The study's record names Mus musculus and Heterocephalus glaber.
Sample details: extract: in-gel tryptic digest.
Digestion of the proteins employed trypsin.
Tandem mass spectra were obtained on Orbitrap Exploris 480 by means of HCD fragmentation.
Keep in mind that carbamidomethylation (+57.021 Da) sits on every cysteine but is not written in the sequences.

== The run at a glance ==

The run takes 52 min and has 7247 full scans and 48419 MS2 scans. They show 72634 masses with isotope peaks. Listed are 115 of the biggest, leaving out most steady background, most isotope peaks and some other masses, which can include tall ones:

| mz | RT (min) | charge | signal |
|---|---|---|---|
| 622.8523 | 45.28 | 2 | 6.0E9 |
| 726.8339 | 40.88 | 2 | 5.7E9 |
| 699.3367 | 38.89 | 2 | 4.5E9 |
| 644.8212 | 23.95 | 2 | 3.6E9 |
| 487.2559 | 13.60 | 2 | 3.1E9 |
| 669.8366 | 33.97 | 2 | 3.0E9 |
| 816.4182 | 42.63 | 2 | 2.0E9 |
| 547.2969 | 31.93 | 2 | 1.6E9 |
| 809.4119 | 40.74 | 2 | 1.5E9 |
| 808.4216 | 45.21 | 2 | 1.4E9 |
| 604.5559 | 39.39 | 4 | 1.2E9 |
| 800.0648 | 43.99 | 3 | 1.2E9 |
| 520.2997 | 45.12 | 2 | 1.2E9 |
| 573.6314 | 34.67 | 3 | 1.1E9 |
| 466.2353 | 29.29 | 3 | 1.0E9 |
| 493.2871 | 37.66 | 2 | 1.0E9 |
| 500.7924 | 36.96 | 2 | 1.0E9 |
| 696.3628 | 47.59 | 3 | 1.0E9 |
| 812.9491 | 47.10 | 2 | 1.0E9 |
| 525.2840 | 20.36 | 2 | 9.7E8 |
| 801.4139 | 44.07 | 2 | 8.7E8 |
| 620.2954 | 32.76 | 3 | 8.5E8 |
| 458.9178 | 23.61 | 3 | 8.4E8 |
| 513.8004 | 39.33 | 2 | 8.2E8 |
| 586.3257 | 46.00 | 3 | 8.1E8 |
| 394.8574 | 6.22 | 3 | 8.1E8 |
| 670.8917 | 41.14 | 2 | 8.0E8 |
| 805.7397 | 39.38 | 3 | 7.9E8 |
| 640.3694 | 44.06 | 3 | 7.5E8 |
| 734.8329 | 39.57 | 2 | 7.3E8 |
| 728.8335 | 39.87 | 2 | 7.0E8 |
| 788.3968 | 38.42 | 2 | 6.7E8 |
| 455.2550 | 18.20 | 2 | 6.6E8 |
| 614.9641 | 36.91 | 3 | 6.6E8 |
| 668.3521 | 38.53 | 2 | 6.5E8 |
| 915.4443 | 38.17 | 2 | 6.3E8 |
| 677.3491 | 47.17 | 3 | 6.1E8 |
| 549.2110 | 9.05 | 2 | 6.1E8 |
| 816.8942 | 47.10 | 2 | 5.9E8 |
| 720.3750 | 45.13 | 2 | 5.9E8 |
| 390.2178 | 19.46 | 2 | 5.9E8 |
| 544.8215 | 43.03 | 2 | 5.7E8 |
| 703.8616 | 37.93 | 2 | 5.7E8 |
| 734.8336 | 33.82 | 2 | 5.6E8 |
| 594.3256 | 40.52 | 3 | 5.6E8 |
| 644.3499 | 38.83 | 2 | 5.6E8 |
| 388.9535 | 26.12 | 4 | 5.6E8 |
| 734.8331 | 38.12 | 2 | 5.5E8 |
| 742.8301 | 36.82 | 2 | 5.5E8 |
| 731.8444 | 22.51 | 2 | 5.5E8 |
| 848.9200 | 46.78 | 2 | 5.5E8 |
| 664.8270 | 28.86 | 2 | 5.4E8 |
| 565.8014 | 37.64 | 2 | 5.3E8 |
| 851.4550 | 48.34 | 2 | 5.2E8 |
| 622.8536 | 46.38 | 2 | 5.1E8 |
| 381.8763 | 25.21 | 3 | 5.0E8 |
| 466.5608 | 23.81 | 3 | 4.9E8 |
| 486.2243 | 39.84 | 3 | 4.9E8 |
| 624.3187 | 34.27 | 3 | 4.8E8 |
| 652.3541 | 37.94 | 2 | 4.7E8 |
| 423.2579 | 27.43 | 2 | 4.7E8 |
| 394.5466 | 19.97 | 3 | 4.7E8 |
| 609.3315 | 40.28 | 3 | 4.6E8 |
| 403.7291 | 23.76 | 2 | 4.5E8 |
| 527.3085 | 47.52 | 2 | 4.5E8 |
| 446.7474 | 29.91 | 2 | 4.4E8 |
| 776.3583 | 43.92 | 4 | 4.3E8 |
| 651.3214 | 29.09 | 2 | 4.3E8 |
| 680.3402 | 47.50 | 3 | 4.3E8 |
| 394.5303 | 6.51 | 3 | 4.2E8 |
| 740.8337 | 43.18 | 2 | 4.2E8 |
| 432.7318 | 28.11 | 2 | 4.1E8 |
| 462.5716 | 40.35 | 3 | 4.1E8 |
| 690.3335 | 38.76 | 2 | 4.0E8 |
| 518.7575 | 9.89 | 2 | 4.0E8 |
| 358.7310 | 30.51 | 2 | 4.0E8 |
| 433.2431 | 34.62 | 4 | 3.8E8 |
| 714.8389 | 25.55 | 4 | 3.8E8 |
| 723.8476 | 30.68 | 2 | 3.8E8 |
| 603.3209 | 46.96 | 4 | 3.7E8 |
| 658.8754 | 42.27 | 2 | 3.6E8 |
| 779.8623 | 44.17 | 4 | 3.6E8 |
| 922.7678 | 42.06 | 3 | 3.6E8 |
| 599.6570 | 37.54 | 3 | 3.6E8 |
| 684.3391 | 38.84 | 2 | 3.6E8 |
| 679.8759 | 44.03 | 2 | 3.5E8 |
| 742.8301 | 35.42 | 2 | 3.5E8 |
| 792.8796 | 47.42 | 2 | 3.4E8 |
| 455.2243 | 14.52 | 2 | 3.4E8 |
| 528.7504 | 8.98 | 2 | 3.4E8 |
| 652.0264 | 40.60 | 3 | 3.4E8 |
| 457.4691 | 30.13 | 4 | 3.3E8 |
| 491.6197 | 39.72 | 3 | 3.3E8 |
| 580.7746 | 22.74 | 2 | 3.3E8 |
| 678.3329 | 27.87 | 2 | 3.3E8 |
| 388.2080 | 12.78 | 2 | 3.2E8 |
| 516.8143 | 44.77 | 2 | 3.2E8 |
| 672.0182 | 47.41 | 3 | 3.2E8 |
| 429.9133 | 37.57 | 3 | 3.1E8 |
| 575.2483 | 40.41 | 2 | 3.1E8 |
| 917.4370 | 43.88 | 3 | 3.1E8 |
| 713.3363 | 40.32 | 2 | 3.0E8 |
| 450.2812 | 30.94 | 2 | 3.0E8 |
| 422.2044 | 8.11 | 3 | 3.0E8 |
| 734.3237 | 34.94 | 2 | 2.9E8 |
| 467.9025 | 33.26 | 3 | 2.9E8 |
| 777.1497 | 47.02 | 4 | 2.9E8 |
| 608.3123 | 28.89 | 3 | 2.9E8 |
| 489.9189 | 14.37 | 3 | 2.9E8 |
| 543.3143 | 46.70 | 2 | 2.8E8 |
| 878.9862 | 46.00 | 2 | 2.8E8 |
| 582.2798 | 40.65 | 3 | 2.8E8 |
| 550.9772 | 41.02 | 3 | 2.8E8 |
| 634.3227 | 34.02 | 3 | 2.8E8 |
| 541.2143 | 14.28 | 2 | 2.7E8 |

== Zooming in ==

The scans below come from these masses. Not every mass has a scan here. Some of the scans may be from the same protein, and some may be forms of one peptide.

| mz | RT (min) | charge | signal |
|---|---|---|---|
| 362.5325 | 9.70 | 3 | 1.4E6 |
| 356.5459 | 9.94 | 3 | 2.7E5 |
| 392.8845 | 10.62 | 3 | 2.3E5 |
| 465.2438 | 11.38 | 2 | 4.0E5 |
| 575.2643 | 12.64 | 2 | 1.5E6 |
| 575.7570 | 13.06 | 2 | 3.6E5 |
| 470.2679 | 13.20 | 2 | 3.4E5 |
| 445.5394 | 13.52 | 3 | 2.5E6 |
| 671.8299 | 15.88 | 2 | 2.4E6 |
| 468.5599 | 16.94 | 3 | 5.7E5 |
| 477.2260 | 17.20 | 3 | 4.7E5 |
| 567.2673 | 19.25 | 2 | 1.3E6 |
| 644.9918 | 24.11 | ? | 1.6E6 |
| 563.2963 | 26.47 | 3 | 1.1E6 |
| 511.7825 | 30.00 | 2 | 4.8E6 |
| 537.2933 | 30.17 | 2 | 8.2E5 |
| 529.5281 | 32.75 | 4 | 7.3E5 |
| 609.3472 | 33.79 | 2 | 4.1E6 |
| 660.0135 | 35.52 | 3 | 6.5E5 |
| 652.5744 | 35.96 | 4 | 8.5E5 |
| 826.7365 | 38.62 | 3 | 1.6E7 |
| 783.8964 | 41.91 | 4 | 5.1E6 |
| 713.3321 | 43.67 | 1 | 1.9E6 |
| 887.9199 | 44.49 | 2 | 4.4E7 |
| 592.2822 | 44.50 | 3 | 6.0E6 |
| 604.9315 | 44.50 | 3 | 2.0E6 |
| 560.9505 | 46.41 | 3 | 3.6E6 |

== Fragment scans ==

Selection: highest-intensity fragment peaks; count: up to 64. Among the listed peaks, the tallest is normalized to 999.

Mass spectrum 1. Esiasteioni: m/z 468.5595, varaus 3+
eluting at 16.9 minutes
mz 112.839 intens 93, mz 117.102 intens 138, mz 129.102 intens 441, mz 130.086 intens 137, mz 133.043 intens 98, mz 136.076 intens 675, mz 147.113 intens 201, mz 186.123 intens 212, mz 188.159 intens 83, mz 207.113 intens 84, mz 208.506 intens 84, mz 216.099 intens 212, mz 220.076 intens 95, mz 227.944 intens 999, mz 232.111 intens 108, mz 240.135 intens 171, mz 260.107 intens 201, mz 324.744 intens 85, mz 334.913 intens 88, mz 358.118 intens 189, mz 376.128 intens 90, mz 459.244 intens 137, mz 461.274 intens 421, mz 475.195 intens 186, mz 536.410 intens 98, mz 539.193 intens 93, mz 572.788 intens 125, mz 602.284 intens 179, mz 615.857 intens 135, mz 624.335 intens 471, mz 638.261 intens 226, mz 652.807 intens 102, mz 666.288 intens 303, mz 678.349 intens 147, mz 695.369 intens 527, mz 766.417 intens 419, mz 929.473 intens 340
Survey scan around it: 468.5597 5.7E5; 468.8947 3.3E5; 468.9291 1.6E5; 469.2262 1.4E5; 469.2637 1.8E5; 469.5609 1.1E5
Best candidate: VCSQYAAYGKEK [0.99]
Peak identities: [(136.076, "imm(Y)"), (695.369, "y6"), (624.335, "y5"), (129.102, "y1-H2O"), (461.274, "y4"), (766.417, "y7"), (929.473, "y8"), (638.261, "b5"), (186.123, "int(GK)"), (216.099, "int(SQ)"), (147.113, "y1"), (260.107, "b2"), (358.118, "int(CSQ-H2O)"), (475.195, "b4"), (678.349, "y6-NH3"), (130.086, "y1-NH3"), (572.788, "y10²⁺"), (232.111, "a2"), (652.807, "y11²⁺"), (133.043, "imm(C(cam))"), (539.193, "int(CSQY)"), (376.128, "int(CSQ)")]

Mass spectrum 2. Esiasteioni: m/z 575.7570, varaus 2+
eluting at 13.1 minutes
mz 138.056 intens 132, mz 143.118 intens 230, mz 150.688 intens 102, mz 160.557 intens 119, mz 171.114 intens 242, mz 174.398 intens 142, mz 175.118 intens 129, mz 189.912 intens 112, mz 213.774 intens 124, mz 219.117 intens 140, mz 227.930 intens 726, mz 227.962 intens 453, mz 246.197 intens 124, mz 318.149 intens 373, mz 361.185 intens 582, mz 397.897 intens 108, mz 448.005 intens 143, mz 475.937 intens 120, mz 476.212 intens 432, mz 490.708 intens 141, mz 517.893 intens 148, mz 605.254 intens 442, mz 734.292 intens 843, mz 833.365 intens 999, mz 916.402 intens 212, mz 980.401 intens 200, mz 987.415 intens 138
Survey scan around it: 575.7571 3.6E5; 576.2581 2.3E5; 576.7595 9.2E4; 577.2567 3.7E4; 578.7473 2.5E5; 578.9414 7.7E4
Best candidate: VAM(ox)VEEN(deam)GER [0.99]
Peak identities: [(833.365, "y7"), (734.292, "y6"), (361.185, "y3"), (605.254, "y5"), (476.212, "y4"), (318.149, "b3"), (171.114, "b2"), (143.118, "a2"), (916.402, "y8-CH4SO"), (980.401, "y8"), (490.708, "y8²⁺"), (175.118, "y1")]

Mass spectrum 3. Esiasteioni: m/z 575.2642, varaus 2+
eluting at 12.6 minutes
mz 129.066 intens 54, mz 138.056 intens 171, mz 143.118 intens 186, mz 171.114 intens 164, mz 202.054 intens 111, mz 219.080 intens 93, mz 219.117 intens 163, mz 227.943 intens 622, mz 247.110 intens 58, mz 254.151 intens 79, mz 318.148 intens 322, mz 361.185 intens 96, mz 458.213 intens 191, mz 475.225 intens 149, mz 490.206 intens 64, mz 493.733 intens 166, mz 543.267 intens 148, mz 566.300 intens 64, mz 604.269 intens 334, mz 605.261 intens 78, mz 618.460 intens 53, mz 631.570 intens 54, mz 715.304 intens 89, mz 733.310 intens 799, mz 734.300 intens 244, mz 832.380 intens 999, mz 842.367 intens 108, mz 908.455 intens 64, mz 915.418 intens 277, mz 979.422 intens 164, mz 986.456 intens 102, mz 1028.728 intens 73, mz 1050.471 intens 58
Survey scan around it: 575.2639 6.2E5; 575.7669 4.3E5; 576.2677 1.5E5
Relative to scan 2, the neutral mass is about 0.99 Da lighter. Recurring here: that scan's b2, b3 and y3. Shifted by that mass: that scan's y4 to 475.225, y5 to 604.269, y6 to 733.310, y7 to 832.380, y8 to 979.422.
Best candidate: VAM(ox)VEENGER [0.99]
Peak identities: [(832.380, "y7"), (733.310, "y6"), (604.269, "y5"), (318.148, "b3"), (915.418, "y8-CH4SO"), (458.213, "y8-CH4SO²⁺"), (143.118, "a2"), (171.114, "b2"), (979.422, "y8"), (219.117, "int(M(ox)V-CO)"), (475.225, "y4"), (543.267, "parent-CH4SO²⁺"), (986.456, "y9-CH4SO"), (361.185, "y3"), (219.080, "int(AM(ox))"), (715.304, "y6-H2O"), (254.151, "b3-CH4SO"), (490.206, "y8²⁺"), (247.110, "int(M(ox)V)"), (1050.471, "y9")]

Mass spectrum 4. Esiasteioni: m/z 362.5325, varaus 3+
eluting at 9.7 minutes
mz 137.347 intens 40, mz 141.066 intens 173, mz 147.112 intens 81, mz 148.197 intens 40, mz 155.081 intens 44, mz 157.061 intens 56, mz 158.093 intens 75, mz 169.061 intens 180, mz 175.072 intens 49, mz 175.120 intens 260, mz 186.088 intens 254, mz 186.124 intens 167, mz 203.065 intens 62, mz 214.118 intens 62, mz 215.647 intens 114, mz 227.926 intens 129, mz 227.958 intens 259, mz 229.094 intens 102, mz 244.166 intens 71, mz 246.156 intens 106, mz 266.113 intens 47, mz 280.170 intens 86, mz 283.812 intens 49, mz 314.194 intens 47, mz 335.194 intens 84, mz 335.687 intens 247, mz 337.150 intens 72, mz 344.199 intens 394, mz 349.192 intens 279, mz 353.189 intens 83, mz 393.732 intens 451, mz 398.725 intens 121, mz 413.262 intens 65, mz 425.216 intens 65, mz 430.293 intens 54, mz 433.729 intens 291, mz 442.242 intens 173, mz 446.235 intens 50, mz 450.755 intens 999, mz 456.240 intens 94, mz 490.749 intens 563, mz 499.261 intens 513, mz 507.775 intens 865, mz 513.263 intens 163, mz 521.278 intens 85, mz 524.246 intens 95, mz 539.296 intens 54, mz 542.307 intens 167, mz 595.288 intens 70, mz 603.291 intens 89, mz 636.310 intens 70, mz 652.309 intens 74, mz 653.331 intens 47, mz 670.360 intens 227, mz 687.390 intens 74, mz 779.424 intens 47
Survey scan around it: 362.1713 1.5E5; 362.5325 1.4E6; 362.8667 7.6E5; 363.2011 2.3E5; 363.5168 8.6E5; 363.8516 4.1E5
Best candidate: ANNVQEVRR [0.99]
Peak identities: [(450.755, "y7²⁺"), (507.775, "y8²⁺"), (499.261, "y8-NH3²⁺"), (393.732, "y6²⁺"), (344.199, "y5²⁺"), (175.120, "y1"), (186.088, "b2"), (335.687, "y5-NH3²⁺"), (670.360, "y5-NH3"), (169.061, "b2-NH3"), (442.242, "y7-NH3²⁺"), (542.307, "y4-NH3"), (186.124, "int(NV-CO)"), (215.647, "y3²⁺"), (229.094, "int(NN)"), (456.240, "b8²⁺"), (280.170, "y4²⁺"), (335.194, "y5-H2O²⁺"), (158.093, "a2"), (687.390, "y5"), (413.262, "y3-NH3"), (214.118, "int(NV)"), (430.293, "y3"), (314.194, "y2-NH3")]

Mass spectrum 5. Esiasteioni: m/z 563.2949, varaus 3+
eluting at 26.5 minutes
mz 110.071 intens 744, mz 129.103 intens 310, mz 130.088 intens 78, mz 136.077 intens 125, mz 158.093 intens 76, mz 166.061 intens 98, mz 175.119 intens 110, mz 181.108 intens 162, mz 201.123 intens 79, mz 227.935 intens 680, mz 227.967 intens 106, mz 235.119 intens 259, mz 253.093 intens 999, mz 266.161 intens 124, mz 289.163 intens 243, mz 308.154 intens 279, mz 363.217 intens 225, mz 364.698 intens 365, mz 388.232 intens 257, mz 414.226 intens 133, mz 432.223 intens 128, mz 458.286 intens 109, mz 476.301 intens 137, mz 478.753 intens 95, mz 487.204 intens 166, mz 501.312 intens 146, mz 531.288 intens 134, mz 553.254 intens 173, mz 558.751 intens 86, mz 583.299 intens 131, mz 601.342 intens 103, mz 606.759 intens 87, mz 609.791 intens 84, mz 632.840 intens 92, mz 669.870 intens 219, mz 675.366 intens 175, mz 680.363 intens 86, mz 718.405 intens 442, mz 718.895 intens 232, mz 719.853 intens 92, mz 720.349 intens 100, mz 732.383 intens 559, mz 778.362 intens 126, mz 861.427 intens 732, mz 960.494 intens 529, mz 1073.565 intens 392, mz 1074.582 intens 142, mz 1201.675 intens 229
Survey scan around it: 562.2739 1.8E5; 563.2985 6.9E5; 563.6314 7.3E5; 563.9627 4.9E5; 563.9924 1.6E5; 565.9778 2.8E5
Best candidate: HDPHKLVEGCLIGGR [0.99]
Peak identities: [(253.093, "b2"), (110.071, "imm(H)"), (861.427, "y8"), (732.383, "y7"), (960.494, "y9"), (718.405, "y13²⁺"), (364.698, "b6²⁺"), (308.154, "b5²⁺"), (235.119, "int(PH)"), (289.163, "y3"), (1201.675, "y11"), (363.217, "int(PHK)"), (669.870, "y12²⁺"), (675.366, "y6"), (487.204, "b4"), (476.301, "int(PHKL)"), (414.226, "b7²⁺"), (266.161, "int(HK)"), (175.119, "y1"), (601.342, "y11²⁺"), (478.753, "b8²⁺"), (158.093, "y1-NH3")]

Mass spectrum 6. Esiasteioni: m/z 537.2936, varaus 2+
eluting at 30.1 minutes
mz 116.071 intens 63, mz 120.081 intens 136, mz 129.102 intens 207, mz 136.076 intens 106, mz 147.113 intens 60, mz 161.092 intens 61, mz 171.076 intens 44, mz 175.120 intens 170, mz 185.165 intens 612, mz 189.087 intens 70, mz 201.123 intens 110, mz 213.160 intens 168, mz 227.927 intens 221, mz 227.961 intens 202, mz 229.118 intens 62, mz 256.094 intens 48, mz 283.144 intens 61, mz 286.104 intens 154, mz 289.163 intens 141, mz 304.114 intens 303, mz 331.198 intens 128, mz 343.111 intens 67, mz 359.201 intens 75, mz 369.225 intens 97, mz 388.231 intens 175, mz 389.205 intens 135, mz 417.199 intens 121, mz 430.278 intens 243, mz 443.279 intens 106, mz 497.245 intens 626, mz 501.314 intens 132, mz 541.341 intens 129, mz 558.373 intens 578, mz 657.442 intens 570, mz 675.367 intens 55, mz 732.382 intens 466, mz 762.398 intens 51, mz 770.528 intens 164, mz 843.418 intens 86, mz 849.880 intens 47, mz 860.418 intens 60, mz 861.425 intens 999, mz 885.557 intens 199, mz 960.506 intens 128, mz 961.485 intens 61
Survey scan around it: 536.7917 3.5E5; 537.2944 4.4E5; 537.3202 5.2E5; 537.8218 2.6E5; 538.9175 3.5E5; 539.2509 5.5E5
Against scan 5, this peptide measures about 614.29 Da lighter. Shared peaks include that scan's y1, y3, y6, y7, y8 and y9.
Best candidate: LVEGCLIGGR [0.99]
Peak identities: [(861.425, "y8"), (185.165, "a2"), (732.382, "y7"), (175.120, "y1"), (213.160, "b2"), (289.163, "y3"), (960.506, "y9"), (843.418, "y8-H2O"), (675.367, "y6")]

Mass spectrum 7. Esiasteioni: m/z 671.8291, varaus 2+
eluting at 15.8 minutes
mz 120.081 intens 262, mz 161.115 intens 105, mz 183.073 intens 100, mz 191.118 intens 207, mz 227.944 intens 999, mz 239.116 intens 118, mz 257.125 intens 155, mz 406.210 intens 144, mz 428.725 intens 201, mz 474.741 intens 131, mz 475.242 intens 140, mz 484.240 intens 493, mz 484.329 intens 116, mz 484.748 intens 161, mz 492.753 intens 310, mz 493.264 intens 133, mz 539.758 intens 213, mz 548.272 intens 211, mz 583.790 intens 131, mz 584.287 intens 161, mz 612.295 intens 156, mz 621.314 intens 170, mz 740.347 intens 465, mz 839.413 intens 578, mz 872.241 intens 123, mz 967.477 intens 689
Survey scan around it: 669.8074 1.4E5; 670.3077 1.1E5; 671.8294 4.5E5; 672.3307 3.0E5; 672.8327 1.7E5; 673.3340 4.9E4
Best candidate: FAQQHQVQQAAS [0.98]
Peak identities: [(967.477, "b8"), (839.413, "b7"), (484.240, "b8²⁺"), (740.347, "b6"), (120.081, "imm(F)"), (539.758, "b9-NH3²⁺"), (548.272, "b9²⁺"), (191.118, "a2"), (584.287, "b10²⁺ iso1"), (612.295, "b5"), (257.125, "int(QQ)"), (475.242, "b8-H2O²⁺"), (583.790, "b10²⁺")]

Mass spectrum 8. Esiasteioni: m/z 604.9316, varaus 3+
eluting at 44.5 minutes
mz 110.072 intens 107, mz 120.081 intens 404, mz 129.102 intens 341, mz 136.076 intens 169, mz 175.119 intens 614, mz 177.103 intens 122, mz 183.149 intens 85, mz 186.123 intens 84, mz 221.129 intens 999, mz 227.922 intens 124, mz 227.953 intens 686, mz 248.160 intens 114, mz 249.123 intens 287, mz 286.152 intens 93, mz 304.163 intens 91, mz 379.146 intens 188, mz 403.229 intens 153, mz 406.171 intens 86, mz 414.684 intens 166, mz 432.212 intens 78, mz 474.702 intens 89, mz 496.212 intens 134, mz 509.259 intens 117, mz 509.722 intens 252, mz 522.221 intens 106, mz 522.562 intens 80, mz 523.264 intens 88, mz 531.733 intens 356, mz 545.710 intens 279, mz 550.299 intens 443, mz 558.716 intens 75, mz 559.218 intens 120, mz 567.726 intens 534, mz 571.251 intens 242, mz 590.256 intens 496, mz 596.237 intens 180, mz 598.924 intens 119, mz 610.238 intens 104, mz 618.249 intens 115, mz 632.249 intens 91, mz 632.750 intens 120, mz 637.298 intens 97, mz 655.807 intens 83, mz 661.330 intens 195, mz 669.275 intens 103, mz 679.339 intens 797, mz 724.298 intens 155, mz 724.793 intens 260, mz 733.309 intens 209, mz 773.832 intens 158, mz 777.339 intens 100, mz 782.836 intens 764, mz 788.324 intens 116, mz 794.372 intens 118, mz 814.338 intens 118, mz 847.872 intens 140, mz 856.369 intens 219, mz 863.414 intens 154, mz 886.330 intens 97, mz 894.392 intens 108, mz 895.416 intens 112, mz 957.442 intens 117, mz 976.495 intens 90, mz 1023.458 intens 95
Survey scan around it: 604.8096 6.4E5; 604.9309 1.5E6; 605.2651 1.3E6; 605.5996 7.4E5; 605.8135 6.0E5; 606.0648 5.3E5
Best candidate: TFVQENVYDEFVER with a calcium ion in place of two protons (+37.947 Da); the site is not settled [0.90]
Peak identities: [(221.129, "a2"), (679.339, "y5"), (782.836, "y12²⁺"), (175.119, "y1"), (550.299, "y4"), (120.081, "imm(F)"), (249.123, "b2"), (724.793, "y11-NH3²⁺"), (571.251, "y13³⁺"), (856.369, "y13²⁺"), (733.309, "y11²⁺"), (661.330, "y5-H2O"), (136.076, "imm(Y)"), (773.832, "y12-H2O²⁺"), (724.298, "y11-H2O²⁺"), (403.229, "y3"), (598.924, "parent-H2O³⁺"), (794.372, "y6"), (957.442, "y7"), (669.275, "y10²⁺"), (777.339, "y6-NH3"), (286.152, "y2-H2O"), (304.163, "y2")]

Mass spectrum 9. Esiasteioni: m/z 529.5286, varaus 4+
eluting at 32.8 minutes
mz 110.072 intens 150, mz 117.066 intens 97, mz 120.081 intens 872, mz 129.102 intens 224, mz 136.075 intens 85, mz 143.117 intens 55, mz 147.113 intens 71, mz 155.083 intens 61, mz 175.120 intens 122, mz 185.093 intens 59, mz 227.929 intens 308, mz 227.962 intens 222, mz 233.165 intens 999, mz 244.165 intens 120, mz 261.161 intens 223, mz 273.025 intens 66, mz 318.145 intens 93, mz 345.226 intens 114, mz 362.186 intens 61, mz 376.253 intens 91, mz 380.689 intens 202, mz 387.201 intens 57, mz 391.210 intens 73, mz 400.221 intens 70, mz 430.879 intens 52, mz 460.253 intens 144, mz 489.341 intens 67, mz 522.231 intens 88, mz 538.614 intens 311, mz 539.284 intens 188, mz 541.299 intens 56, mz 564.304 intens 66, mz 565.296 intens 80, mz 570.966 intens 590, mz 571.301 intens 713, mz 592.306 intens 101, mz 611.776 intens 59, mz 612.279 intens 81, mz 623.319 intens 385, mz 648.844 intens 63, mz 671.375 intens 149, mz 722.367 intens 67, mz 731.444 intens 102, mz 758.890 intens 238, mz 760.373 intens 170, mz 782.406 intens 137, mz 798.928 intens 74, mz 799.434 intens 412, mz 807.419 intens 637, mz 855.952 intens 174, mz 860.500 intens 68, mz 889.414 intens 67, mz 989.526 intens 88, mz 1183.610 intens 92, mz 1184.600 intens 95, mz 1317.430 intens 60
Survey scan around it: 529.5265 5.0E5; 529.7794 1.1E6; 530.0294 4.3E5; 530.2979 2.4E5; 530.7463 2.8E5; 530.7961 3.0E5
Best candidate: FIGSPPGYIGHEEGGQLTKK [0.99]
Peak identities: [(233.165, "a2"), (120.081, "imm(F)"), (571.301, "y16³⁺ iso1"), (807.419, "y15²⁺"), (570.966, "y16³⁺"), (538.614, "y15³⁺"), (758.890, "y14²⁺"), (129.102, "y1-H2O"), (261.161, "b2"), (855.952, "y16²⁺"), (110.072, "imm(H)"), (731.444, "y7"), (592.306, "y11²⁺"), (318.145, "int(PGY)"), (1183.610, "y11"), (376.253, "y3"), (989.526, "b10"), (136.075, "imm(Y)"), (147.113, "y1"), (400.221, "int(GQLT)"), (860.500, "y8"), (489.341, "y4"), (648.844, "y12²⁺"), (155.083, "int(PG)"), (185.093, "int(SP)"), (387.201, "b4-H2O")]

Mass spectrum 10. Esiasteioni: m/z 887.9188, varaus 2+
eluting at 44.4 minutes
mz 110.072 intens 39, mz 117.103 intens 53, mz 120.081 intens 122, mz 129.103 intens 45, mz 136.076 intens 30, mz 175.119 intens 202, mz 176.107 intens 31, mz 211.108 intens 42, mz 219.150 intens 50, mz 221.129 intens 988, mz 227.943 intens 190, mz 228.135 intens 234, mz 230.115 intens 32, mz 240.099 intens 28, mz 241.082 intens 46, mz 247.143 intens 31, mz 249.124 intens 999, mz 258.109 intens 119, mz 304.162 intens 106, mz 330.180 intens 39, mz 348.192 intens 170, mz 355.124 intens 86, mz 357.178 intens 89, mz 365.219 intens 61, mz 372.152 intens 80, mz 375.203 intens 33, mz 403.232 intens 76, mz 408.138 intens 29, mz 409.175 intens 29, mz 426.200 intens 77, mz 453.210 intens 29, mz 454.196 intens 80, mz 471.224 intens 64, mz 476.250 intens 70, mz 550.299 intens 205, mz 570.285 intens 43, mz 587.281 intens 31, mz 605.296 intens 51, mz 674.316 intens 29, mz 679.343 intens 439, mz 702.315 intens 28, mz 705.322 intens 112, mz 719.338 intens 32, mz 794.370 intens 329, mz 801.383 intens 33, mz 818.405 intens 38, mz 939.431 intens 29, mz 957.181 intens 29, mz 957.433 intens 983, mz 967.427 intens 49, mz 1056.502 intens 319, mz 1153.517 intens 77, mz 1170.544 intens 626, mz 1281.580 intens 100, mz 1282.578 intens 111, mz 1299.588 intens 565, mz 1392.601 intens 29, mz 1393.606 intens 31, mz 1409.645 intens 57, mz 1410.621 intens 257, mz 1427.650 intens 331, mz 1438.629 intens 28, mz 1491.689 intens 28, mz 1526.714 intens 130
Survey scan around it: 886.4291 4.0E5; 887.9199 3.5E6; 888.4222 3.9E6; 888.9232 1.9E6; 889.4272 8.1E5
Relative to scan 8, this peptide measures about 37.95 Da lighter. The peaks in common include scan 8's b2, y1, y2, y3, y4, y5, y6 and y7.
Best candidate: TFVQENVYDEFVER [0.99]
Peak identities: [(249.124, "b2"), (221.129, "a2"), (957.433, "y7"), (1170.544, "y9"), (1299.588, "y10"), (679.343, "y5"), (1427.650, "y11"), (794.370, "y6"), (1056.502, "y8"), (1410.621, "y11-NH3"), (228.135, "int(VQ)"), (550.299, "y4"), (175.119, "y1"), (348.192, "b3"), (1526.714, "y12"), (120.081, "imm(F)"), (258.109, "int(QE)"), (705.322, "y11-H2O²⁺"), (1282.578, "y10-H2O iso1"), (304.162, "y2"), (1281.580, "y10-H2O"), (357.178, "int(VQE)"), (372.152, "int(QEN)"), (1153.517, "y9-NH3"), (403.232, "y3"), (476.250, "b4"), (471.224, "int(VQEN)"), (1409.645, "y11-H2O"), (605.296, "b5"), (219.150, "int(FV-CO)"), (330.180, "b3-H2O"), (818.405, "b7"), (801.383, "b7-NH3"), (375.203, "int(FVQ)"), (719.338, "b6"), (230.115, "int(QE-CO)"), (247.143, "int(FV)"), (587.281, "b5-H2O"), (136.076, "imm(Y)"), (939.431, "y7-H2O"), (408.138, "int(YDE)"), (240.099, "int(QE-H2O)"), (702.315, "b6-NH3")]

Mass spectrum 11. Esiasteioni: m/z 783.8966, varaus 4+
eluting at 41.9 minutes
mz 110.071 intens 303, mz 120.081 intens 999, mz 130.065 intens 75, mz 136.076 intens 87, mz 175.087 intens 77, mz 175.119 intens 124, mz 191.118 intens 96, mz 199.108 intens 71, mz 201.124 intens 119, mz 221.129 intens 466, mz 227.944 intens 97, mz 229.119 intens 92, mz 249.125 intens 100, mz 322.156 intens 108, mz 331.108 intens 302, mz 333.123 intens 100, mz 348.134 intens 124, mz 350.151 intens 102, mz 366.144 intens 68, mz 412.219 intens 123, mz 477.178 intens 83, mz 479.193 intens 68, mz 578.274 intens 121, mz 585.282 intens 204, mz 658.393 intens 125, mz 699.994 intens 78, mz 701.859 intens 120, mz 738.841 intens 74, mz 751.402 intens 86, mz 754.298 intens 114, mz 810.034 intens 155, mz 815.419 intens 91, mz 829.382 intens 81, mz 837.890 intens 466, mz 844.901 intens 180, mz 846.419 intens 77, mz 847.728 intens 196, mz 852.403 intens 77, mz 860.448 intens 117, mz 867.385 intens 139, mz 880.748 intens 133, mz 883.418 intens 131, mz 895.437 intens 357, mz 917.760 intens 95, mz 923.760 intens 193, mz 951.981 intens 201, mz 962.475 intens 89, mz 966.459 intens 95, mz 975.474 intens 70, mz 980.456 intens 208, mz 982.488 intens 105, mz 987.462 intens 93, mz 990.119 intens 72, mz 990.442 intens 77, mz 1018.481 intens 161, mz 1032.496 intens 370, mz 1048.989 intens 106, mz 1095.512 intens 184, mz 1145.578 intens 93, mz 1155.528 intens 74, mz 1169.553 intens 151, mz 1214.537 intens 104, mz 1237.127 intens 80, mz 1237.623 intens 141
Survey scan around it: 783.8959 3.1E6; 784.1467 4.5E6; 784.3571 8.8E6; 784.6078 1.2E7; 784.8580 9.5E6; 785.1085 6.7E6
Best candidate: TFPTVNPSTGEVICQVAEGNKEDVDKAVK [0.90]
Peak identities: [(120.081, "imm(F)"), (221.129, "a2"), (895.437, "y16²⁺"), (951.981, "y17²⁺"), (1237.623, "y23²⁺ iso1"), (412.219, "int(PTVN)"), (701.859, "y13²⁺"), (249.125, "b2"), (815.419, "y15²⁺"), (751.402, "y14²⁺"), (1237.127, "y23²⁺")]

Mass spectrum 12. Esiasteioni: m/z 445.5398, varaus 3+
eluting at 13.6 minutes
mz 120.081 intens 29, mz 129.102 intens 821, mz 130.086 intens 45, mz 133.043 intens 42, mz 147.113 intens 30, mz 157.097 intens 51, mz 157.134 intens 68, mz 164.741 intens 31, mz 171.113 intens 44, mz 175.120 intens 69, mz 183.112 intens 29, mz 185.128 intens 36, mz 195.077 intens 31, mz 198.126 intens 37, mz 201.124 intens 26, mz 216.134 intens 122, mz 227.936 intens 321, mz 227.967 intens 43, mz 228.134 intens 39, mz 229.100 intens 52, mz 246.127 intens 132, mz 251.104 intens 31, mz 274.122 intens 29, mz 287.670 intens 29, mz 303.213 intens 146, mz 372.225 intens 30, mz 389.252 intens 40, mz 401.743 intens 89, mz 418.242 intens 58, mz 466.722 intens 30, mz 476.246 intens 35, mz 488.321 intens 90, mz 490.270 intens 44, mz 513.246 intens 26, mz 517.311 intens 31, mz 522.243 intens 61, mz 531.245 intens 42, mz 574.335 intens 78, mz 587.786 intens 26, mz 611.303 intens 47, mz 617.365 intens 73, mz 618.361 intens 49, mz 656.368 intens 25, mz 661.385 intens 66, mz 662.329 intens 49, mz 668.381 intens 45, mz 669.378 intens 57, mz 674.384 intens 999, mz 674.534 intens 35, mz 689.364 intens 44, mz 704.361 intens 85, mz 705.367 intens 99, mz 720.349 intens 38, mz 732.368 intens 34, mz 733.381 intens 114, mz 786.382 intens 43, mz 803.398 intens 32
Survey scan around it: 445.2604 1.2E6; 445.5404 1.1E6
Best candidate: no reliable match

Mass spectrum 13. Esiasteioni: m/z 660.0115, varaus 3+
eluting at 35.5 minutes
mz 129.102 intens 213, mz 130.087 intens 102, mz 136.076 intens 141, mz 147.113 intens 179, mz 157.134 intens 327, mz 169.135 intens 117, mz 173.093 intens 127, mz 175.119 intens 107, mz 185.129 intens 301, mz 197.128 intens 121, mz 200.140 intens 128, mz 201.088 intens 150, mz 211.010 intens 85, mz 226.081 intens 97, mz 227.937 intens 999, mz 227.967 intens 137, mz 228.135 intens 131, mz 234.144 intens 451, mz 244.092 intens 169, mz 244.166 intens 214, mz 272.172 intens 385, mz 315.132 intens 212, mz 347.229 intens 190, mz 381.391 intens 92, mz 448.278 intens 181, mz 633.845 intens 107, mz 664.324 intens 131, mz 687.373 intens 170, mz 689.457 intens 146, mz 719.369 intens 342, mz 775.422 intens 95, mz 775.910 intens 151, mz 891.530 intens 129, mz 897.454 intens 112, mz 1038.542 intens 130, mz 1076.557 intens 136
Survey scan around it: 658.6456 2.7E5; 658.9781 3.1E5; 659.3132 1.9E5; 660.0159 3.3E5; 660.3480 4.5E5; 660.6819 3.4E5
Best candidate: IAENLGDVQM(ox)SDKITISK [0.99]
Peak identities: [(234.144, "y2"), (719.369, "y13²⁺"), (157.134, "a2"), (185.129, "b2"), (129.102, "y1-H2O"), (315.132, "int(AEN)"), (347.229, "y3"), (448.278, "y4"), (147.113, "y1"), (687.373, "y13-CH4SO²⁺"), (775.910, "y14²⁺"), (689.457, "y6"), (897.454, "y16²⁺"), (130.087, "y1-NH3")]

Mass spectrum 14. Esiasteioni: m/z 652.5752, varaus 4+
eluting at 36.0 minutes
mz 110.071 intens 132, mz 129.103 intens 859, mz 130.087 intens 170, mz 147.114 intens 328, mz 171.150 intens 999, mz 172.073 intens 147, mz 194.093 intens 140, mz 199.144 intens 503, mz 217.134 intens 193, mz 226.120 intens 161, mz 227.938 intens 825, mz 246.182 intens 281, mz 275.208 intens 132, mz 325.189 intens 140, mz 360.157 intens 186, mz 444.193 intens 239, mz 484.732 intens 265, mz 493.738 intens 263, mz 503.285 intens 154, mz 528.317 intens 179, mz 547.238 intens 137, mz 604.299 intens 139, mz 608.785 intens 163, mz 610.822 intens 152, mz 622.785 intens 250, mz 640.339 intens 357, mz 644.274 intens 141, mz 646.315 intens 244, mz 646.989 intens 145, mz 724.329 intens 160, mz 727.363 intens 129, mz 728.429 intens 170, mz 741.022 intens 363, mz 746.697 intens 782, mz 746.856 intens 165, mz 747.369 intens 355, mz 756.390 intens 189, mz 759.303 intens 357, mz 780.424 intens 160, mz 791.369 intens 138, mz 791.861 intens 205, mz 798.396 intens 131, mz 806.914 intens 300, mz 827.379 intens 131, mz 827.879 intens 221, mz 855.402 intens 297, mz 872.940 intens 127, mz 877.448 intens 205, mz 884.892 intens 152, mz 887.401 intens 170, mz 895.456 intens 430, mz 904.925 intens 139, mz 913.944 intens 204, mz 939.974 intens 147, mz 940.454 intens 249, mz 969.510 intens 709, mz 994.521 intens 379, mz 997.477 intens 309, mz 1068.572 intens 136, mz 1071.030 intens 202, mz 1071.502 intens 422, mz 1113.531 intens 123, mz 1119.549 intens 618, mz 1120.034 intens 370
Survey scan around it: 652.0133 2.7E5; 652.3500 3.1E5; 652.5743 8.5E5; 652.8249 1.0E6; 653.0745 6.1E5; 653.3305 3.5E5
Best candidate: VVGNPFDSRTEQGPQ(deam)VDETQFKK [0.65]; VVGNPFDSRTEQ(deam)GPQVDETQFKK [0.25]
Peak identities (top candidate): [(171.150, "a2"), (129.103, "y1-H2O"), (746.697, "y19³⁺"), (1119.549, "y19²⁺"), (199.144, "b2"), (895.456, "y7"), (994.521, "y8"), (147.114, "y1"), (997.477, "y17²⁺"), (877.448, "y7-H2O"), (1071.030, "y18²⁺"), (360.157, "int(PFD)"), (130.087, "y1-NH3"), (780.424, "y6"), (610.822, "y10²⁺"), (939.974, "y16²⁺"), (275.208, "y2")]

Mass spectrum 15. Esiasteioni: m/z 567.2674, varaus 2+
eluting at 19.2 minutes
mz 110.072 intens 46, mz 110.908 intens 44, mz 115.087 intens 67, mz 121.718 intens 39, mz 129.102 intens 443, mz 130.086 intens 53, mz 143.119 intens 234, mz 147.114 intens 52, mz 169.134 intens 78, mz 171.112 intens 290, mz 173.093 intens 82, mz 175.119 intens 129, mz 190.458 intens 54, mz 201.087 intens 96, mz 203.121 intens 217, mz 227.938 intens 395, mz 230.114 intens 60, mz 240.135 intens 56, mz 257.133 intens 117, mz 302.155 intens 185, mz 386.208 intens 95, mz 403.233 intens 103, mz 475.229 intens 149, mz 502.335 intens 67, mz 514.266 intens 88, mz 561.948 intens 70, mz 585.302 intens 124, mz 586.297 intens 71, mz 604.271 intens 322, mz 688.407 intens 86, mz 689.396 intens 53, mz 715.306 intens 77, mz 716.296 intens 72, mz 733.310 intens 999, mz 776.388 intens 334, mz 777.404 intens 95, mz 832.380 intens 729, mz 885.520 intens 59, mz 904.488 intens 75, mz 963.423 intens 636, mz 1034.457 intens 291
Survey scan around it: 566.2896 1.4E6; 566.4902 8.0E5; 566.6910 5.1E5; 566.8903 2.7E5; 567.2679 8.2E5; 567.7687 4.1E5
Relative to scan 3, this peptide measures about 15.99 Da lighter. Shared peaks include scan 3's b2, y4, y5, y6 and y7. Shifted by that mass: that scan's b3 to 302.155, y8 to 963.423, y9 to 1034.457.
Best candidate: VAMVEENGER [0.99]
Peak identities: [(733.310, "y6"), (832.380, "y7"), (963.423, "y8"), (604.271, "y5"), (1034.457, "y9"), (171.112, "b2"), (143.119, "a2"), (302.155, "b3"), (475.229, "y4"), (175.119, "y1"), (715.306, "y6-H2O"), (716.296, "y6-NH3")]

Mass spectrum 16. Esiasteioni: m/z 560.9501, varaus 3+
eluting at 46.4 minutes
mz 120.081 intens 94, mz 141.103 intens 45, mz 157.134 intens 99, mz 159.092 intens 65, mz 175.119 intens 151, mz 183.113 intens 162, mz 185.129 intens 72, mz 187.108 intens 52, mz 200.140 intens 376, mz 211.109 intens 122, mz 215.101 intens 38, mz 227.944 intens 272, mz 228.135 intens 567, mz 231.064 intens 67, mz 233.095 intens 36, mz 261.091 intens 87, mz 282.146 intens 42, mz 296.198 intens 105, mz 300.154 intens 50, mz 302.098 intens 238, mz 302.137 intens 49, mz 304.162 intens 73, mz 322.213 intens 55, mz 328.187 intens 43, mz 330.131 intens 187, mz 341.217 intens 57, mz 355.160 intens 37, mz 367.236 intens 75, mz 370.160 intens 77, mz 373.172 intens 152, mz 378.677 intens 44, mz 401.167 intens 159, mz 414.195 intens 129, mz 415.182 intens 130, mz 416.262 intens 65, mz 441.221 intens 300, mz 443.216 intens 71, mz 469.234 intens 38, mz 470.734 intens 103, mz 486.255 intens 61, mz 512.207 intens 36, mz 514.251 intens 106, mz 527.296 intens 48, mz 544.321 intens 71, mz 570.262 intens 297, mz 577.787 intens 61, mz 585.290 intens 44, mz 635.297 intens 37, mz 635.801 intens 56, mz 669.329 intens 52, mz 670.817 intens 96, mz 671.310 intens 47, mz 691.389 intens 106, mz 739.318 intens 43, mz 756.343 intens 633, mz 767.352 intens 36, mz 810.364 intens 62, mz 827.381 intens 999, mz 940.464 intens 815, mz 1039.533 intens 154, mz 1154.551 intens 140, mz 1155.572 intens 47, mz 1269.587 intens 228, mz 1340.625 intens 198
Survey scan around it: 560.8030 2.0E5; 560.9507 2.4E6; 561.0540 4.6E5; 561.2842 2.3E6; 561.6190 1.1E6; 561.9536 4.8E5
Best candidate: INLADDVLAWEHER [0.99]
Peak identities: [(827.381, "y6"), (940.464, "y7"), (756.343, "y5"), (228.135, "b2"), (200.140, "a2"), (441.221, "y3"), (570.262, "y4"), (302.098, "int(ADD)"), (1269.587, "y10"), (1340.625, "y11"), (330.131, "int(DDV)"), (401.167, "int(ADDV)"), (1039.533, "y8"), (175.119, "y1"), (1154.551, "y9"), (415.182, "int(LADD)"), (414.195, "y6²⁺"), (211.109, "b2-NH3"), (470.734, "y7²⁺"), (157.134, "int(LA-CO)"), (670.817, "y11²⁺"), (370.160, "y5-NH3²⁺"), (304.162, "y2"), (185.129, "int(LA)"), (443.216, "int(DDVL)"), (159.092, "imm(W)"), (577.787, "y9²⁺"), (341.217, "b3"), (635.801, "y10²⁺ iso1"), (187.108, "int(DV-CO)"), (300.154, "int(LAD)"), (378.677, "y5²⁺"), (739.318, "y5-NH3"), (328.187, "int(DVL)"), (215.101, "int(DV)"), (635.297, "y10²⁺")]

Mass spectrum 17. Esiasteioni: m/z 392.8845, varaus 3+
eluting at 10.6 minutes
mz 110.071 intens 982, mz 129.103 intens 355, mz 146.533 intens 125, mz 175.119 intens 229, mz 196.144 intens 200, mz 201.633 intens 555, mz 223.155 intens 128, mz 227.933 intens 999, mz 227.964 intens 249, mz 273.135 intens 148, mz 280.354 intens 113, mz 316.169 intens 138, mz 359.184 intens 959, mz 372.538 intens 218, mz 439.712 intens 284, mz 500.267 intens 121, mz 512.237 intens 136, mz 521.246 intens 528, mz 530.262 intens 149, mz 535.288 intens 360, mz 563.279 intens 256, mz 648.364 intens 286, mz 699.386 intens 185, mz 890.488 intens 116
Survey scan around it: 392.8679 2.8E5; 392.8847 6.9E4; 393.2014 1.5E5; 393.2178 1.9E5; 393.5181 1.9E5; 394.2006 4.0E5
Best candidate: unidentified

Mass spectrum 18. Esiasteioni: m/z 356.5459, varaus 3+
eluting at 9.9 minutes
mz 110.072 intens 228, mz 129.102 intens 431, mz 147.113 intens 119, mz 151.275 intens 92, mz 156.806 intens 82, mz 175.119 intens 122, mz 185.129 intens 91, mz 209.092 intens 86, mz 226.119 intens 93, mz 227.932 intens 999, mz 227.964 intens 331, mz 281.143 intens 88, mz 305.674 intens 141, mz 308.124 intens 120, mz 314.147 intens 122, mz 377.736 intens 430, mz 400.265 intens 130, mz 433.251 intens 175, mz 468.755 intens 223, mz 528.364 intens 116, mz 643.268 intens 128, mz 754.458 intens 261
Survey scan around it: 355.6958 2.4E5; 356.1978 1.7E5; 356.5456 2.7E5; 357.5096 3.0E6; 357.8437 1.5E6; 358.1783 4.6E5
Best candidate: LAEPEKPRK [0.90]
Peak identities: [(129.102, "y1-H2O"), (377.736, "y6²⁺"), (754.458, "y6"), (433.251, "y7-H2O²⁺"), (400.265, "y3"), (147.113, "y1"), (528.364, "y4"), (185.129, "b2")]

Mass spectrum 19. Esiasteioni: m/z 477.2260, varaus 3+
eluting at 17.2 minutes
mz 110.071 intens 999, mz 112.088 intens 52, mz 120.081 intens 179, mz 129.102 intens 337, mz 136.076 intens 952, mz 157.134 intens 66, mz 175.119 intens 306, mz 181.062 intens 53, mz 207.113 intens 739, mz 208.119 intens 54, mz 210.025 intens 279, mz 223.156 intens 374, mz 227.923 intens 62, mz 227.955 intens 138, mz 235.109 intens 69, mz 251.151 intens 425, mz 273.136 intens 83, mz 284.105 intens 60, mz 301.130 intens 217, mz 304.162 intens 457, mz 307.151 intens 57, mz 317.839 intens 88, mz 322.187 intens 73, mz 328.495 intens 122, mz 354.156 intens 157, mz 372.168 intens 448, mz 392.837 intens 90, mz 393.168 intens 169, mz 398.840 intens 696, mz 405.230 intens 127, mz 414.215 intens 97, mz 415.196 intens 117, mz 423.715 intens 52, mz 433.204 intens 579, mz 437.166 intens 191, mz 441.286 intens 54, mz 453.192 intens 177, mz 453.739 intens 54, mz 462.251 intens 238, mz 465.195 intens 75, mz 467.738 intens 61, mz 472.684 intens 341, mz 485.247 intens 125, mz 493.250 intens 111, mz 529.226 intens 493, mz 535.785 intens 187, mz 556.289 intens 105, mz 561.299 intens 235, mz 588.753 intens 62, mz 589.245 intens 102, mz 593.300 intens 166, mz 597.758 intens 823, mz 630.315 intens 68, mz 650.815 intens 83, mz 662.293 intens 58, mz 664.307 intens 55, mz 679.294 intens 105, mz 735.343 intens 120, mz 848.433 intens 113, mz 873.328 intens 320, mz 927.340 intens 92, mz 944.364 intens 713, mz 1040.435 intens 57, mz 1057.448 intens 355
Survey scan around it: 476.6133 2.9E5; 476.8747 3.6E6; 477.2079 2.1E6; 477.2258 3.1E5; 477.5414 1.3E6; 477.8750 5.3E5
Best candidate: EDDFNNRLNHR [0.99]
Peak identities: [(110.071, "imm(H)"), (175.119, "y1"), (462.251, "y7²⁺"), (535.785, "y8²⁺"), (120.081, "imm(F)"), (593.300, "y9²⁺"), (405.230, "y6²⁺"), (650.815, "y10²⁺"), (453.739, "y7-NH3²⁺"), (112.088, "imm(R-NH3)")]

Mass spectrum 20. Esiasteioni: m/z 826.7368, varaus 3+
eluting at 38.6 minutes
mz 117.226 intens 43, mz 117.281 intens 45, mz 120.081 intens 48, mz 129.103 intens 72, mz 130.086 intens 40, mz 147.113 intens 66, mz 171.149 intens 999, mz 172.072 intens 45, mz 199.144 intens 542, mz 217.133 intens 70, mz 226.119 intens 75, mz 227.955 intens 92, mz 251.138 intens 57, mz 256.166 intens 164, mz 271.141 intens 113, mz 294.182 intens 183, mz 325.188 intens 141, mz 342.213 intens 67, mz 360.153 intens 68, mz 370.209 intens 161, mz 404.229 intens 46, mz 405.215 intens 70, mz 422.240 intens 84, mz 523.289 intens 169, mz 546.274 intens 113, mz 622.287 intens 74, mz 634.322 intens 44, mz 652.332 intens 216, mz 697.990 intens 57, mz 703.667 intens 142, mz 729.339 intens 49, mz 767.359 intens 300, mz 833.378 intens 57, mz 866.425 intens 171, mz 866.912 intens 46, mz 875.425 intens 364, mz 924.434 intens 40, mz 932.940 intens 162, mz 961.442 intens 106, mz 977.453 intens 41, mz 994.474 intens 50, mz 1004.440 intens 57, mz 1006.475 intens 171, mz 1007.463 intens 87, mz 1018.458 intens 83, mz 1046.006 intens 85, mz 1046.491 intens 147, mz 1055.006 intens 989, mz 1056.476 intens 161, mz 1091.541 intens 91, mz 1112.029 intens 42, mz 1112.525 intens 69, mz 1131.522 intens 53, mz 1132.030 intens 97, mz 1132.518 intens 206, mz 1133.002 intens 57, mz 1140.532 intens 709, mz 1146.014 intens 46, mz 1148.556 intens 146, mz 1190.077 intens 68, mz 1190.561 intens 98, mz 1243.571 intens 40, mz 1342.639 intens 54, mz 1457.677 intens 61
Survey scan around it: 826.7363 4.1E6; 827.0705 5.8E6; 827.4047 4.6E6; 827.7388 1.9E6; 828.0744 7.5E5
Best candidate: VVGNPFDSRTEQGPQVDETQFK [0.99]
Peak identities: [(171.149, "a2"), (1055.006, "y18²⁺"), (1140.532, "y20²⁺"), (199.144, "b2"), (875.425, "y15²⁺"), (767.359, "y6"), (652.332, "y5"), (294.182, "y2"), (1006.475, "y17²⁺"), (866.425, "y7"), (523.289, "y4"), (256.166, "b3"), (932.940, "y16²⁺"), (370.209, "b4"), (1046.491, "y18-NH3²⁺"), (1148.556, "y10"), (325.188, "int(PQV)"), (271.141, "int(VGN)"), (546.274, "y9²⁺"), (1091.541, "y9"), (422.240, "y3"), (226.119, "int(PQ)"), (129.103, "y1-H2O"), (405.215, "y3-NH3"), (1112.525, "y19²⁺ iso1"), (1190.077, "y21²⁺"), (342.213, "a4"), (147.113, "y1"), (120.081, "imm(F)"), (866.912, "y15-NH3²⁺"), (404.229, "y3-H2O"), (172.072, "int(GN)"), (634.322, "y5-H2O"), (1112.029, "y19²⁺"), (977.453, "y8-NH3"), (130.086, "y1-NH3"), (924.434, "y16-NH3²⁺")]

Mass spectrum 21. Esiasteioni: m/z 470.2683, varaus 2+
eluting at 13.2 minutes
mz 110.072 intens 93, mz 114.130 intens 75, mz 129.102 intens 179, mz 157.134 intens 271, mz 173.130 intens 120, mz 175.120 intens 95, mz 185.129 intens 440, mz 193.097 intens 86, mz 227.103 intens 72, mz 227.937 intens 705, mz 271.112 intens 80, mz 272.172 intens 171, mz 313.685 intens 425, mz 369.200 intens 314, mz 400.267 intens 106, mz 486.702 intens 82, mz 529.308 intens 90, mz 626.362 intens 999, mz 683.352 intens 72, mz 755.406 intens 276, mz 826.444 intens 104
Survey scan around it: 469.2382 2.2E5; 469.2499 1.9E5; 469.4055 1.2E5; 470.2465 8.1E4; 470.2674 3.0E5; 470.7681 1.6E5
Compared with scan 18, this peptide measures about 128.09 Da lighter. Shared peaks include scan 18's b2. Moved by the same mass, divided by the ion's charge: that scan's y3 to 272.172 (y2 here), y4 to 400.267 (y3 here), y6 to 626.362 (y5 here), y6²⁺ to 313.685 (y5²⁺ here).
Best candidate: LAEPEKPR [0.99]
Peak identities: [(626.362, "y5"), (185.129, "b2"), (313.685, "y5²⁺"), (369.200, "y6-H2O²⁺"), (755.406, "y6"), (157.134, "a2"), (272.172, "y2"), (400.267, "y3"), (826.444, "y7"), (175.120, "y1"), (529.308, "y4"), (227.103, "int(EP)")]

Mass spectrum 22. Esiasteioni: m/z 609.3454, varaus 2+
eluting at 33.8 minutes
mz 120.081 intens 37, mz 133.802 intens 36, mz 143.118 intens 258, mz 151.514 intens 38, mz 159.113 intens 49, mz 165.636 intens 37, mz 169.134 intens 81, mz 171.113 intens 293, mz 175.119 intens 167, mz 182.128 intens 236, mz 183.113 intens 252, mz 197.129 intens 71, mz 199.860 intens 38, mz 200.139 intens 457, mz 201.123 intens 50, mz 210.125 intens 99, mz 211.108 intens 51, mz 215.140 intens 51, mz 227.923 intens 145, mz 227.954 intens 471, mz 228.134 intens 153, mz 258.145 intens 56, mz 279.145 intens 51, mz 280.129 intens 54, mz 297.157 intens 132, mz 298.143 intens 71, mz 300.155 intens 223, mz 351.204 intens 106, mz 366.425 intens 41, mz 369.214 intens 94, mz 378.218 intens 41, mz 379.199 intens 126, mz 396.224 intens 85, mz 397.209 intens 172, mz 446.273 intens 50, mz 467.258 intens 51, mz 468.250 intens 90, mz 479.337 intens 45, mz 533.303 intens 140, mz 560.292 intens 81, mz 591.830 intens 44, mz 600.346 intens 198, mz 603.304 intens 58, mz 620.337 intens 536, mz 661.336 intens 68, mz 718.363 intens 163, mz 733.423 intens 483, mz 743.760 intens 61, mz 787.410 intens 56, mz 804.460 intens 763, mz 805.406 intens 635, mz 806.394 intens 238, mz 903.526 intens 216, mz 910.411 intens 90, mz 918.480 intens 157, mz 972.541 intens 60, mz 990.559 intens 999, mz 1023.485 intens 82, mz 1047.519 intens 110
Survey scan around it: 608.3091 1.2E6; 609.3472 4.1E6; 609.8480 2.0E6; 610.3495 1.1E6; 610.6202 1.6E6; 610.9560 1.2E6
Best candidate: QVSVALSSGTIR [0.99]
Peak identities: [(990.559, "y10"), (804.460, "y8"), (620.337, "y6"), (733.423, "y7"), (200.139, "a2"), (171.113, "int(VA)"), (143.118, "int(VA-CO)"), (183.113, "int(LS-H2O)"), (903.526, "y9"), (600.346, "parent-H2O²⁺"), (397.209, "b4-NH3"), (175.119, "y1"), (228.134, "b2"), (533.303, "y5"), (297.157, "b3-H2O"), (210.125, "b2-H2O"), (468.250, "b5-NH3"), (396.224, "b4-H2O"), (298.143, "b3-NH3"), (197.129, "int(TI-H2O)"), (972.541, "y10-H2O"), (603.304, "y6-NH3"), (258.145, "int(SVA)"), (467.258, "b5-H2O"), (211.108, "b2-NH3"), (215.140, "int(TI)"), (201.123, "int(LS)"), (446.273, "y4")]

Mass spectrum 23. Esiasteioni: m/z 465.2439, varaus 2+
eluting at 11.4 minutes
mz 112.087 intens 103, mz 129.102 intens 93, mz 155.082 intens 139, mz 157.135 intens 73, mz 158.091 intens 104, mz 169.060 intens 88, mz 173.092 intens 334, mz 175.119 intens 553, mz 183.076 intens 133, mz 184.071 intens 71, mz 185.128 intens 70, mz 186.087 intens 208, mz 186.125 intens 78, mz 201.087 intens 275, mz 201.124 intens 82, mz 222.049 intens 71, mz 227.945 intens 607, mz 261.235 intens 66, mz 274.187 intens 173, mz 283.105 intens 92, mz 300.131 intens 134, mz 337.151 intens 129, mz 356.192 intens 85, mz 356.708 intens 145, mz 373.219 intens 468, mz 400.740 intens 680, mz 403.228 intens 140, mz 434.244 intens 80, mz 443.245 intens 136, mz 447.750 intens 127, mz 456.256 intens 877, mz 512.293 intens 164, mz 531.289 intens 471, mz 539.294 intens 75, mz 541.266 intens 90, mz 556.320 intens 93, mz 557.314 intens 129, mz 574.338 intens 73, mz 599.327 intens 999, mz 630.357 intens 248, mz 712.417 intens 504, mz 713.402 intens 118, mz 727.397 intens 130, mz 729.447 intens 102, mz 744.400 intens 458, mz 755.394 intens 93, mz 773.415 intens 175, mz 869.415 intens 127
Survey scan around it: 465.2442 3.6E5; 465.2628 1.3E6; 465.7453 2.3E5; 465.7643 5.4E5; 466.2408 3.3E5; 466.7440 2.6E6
Compared with scan 4, this peptide measures about 156.10 Da lighter. Shared peaks include scan 4's b2 and y1. Moved by the same mass: that scan's y3 to 274.187 (y2 here), y5 to 531.289 (y4 here).
Best candidate: ANNVQEVR [0.99]
Peak identities: [(175.119, "y1"), (531.289, "y4"), (744.400, "y6"), (630.357, "y5"), (186.087, "b2"), (274.187, "y2"), (403.228, "y3"), (300.131, "b3"), (158.091, "a2"), (112.087, "imm(R-NH3)"), (283.105, "b3-NH3"), (169.060, "b2-NH3")]

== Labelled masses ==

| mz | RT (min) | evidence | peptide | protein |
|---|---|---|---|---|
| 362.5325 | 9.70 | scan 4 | ANNVQEVRR | Clpb |
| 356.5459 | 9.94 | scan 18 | LAEPEKPRK | Mkrn2 |
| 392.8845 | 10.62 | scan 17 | unassigned | - |
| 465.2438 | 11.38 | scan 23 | ANNVQEVR | Clpb |
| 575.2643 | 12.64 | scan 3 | VAM(ox)VEENGER | Nudcd3 |
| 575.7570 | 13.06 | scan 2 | VAM(ox)VEEN(deam)GER | Nudcd3 |
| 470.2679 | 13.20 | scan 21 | LAEPEKPR | Mkrn2 |
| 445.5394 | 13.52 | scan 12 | unassigned | - |
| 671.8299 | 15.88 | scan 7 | FAQQHQVQQAAS | Ndufv1 |
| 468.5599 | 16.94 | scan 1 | VCSQYAAYGKEK | Vitamin D-binding protein (G5BE53) |
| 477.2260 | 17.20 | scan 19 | EDDFNNRLNHR | Clpb |
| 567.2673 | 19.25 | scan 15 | VAMVEENGER | Nudcd3 |
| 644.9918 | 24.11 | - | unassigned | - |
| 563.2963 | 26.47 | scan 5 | HDPHKLVEGCLIGGR | Ndufv1 |
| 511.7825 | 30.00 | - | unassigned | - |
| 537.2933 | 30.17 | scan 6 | LVEGCLIGGR | Ndufv1 |
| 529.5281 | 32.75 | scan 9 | FIGSPPGYIGHEEGGQLTKK | Clpb |
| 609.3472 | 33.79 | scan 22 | QVSVALSSGTIR | Nudcd3 |
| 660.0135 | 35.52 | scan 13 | IAENLGDVQM(ox)SDKITISK | Clpb |
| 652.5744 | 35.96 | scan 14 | VVGNPFDSRTEQGPQ(deam)VDETQFKK (site uncertain) | Aldh2 |
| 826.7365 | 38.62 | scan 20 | VVGNPFDSRTEQGPQVDETQFK | Aldh2 |
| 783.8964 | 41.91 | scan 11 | TFPTVNPSTGEVICQVAEGNKEDVDKAVK | Aldh2 |
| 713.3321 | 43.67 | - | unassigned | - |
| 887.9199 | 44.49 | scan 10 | TFVQENVYDEFVER | Aldh2 |
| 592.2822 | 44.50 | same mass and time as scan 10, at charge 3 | TFVQENVYDEFVER | Aldh2 |
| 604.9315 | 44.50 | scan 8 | TFVQENVYDEFVER with a calcium ion in place of two protons (+37.947 Da) (unlocalised) | Aldh2 |
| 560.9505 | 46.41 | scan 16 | INLADDVLAWEHER | Ncln |

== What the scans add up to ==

- Scans 2, 3, 15 and 22: 2 peptides of NudC domain-containing protein 3 (Nudcd3, Q8R1N4, Mus musculus). These scans cover residues 216-237 of its 363 residues.
- Scans 4, 9, 13, 19 and 23: 5 peptides of Mitochondrial disaggregase (Clpb, Q60649, Mus musculus). These scans cover residues 144-152, 221-231, 393-412 and 491-508 of its 677 residues.
- Scans 5, 6 and 7: 3 peptides of NADH dehydrogenase [ubiquinone] flavoprotein 1, mitochondrial (Ndufv1, G5BTW5, Heterocephalus glaber). These scans cover residues 134-148 and 454-465 of its 465 residues.
- Scans 8, 10, 11, 14 and 20: 4 peptides of Aldehyde dehydrogenase, mitochondrial (Aldh2, P47738, Mus musculus). These scans cover residues 55-83, 327-340 and 349-371 of its 519 residues.
- Scans 18 and 21: 2 peptides of E3 ubiquitin-protein ligase makorin-2 (Mkrn2, Q9ERV1, Mus musculus). These scans cover residues 354-362 of its 416 residues.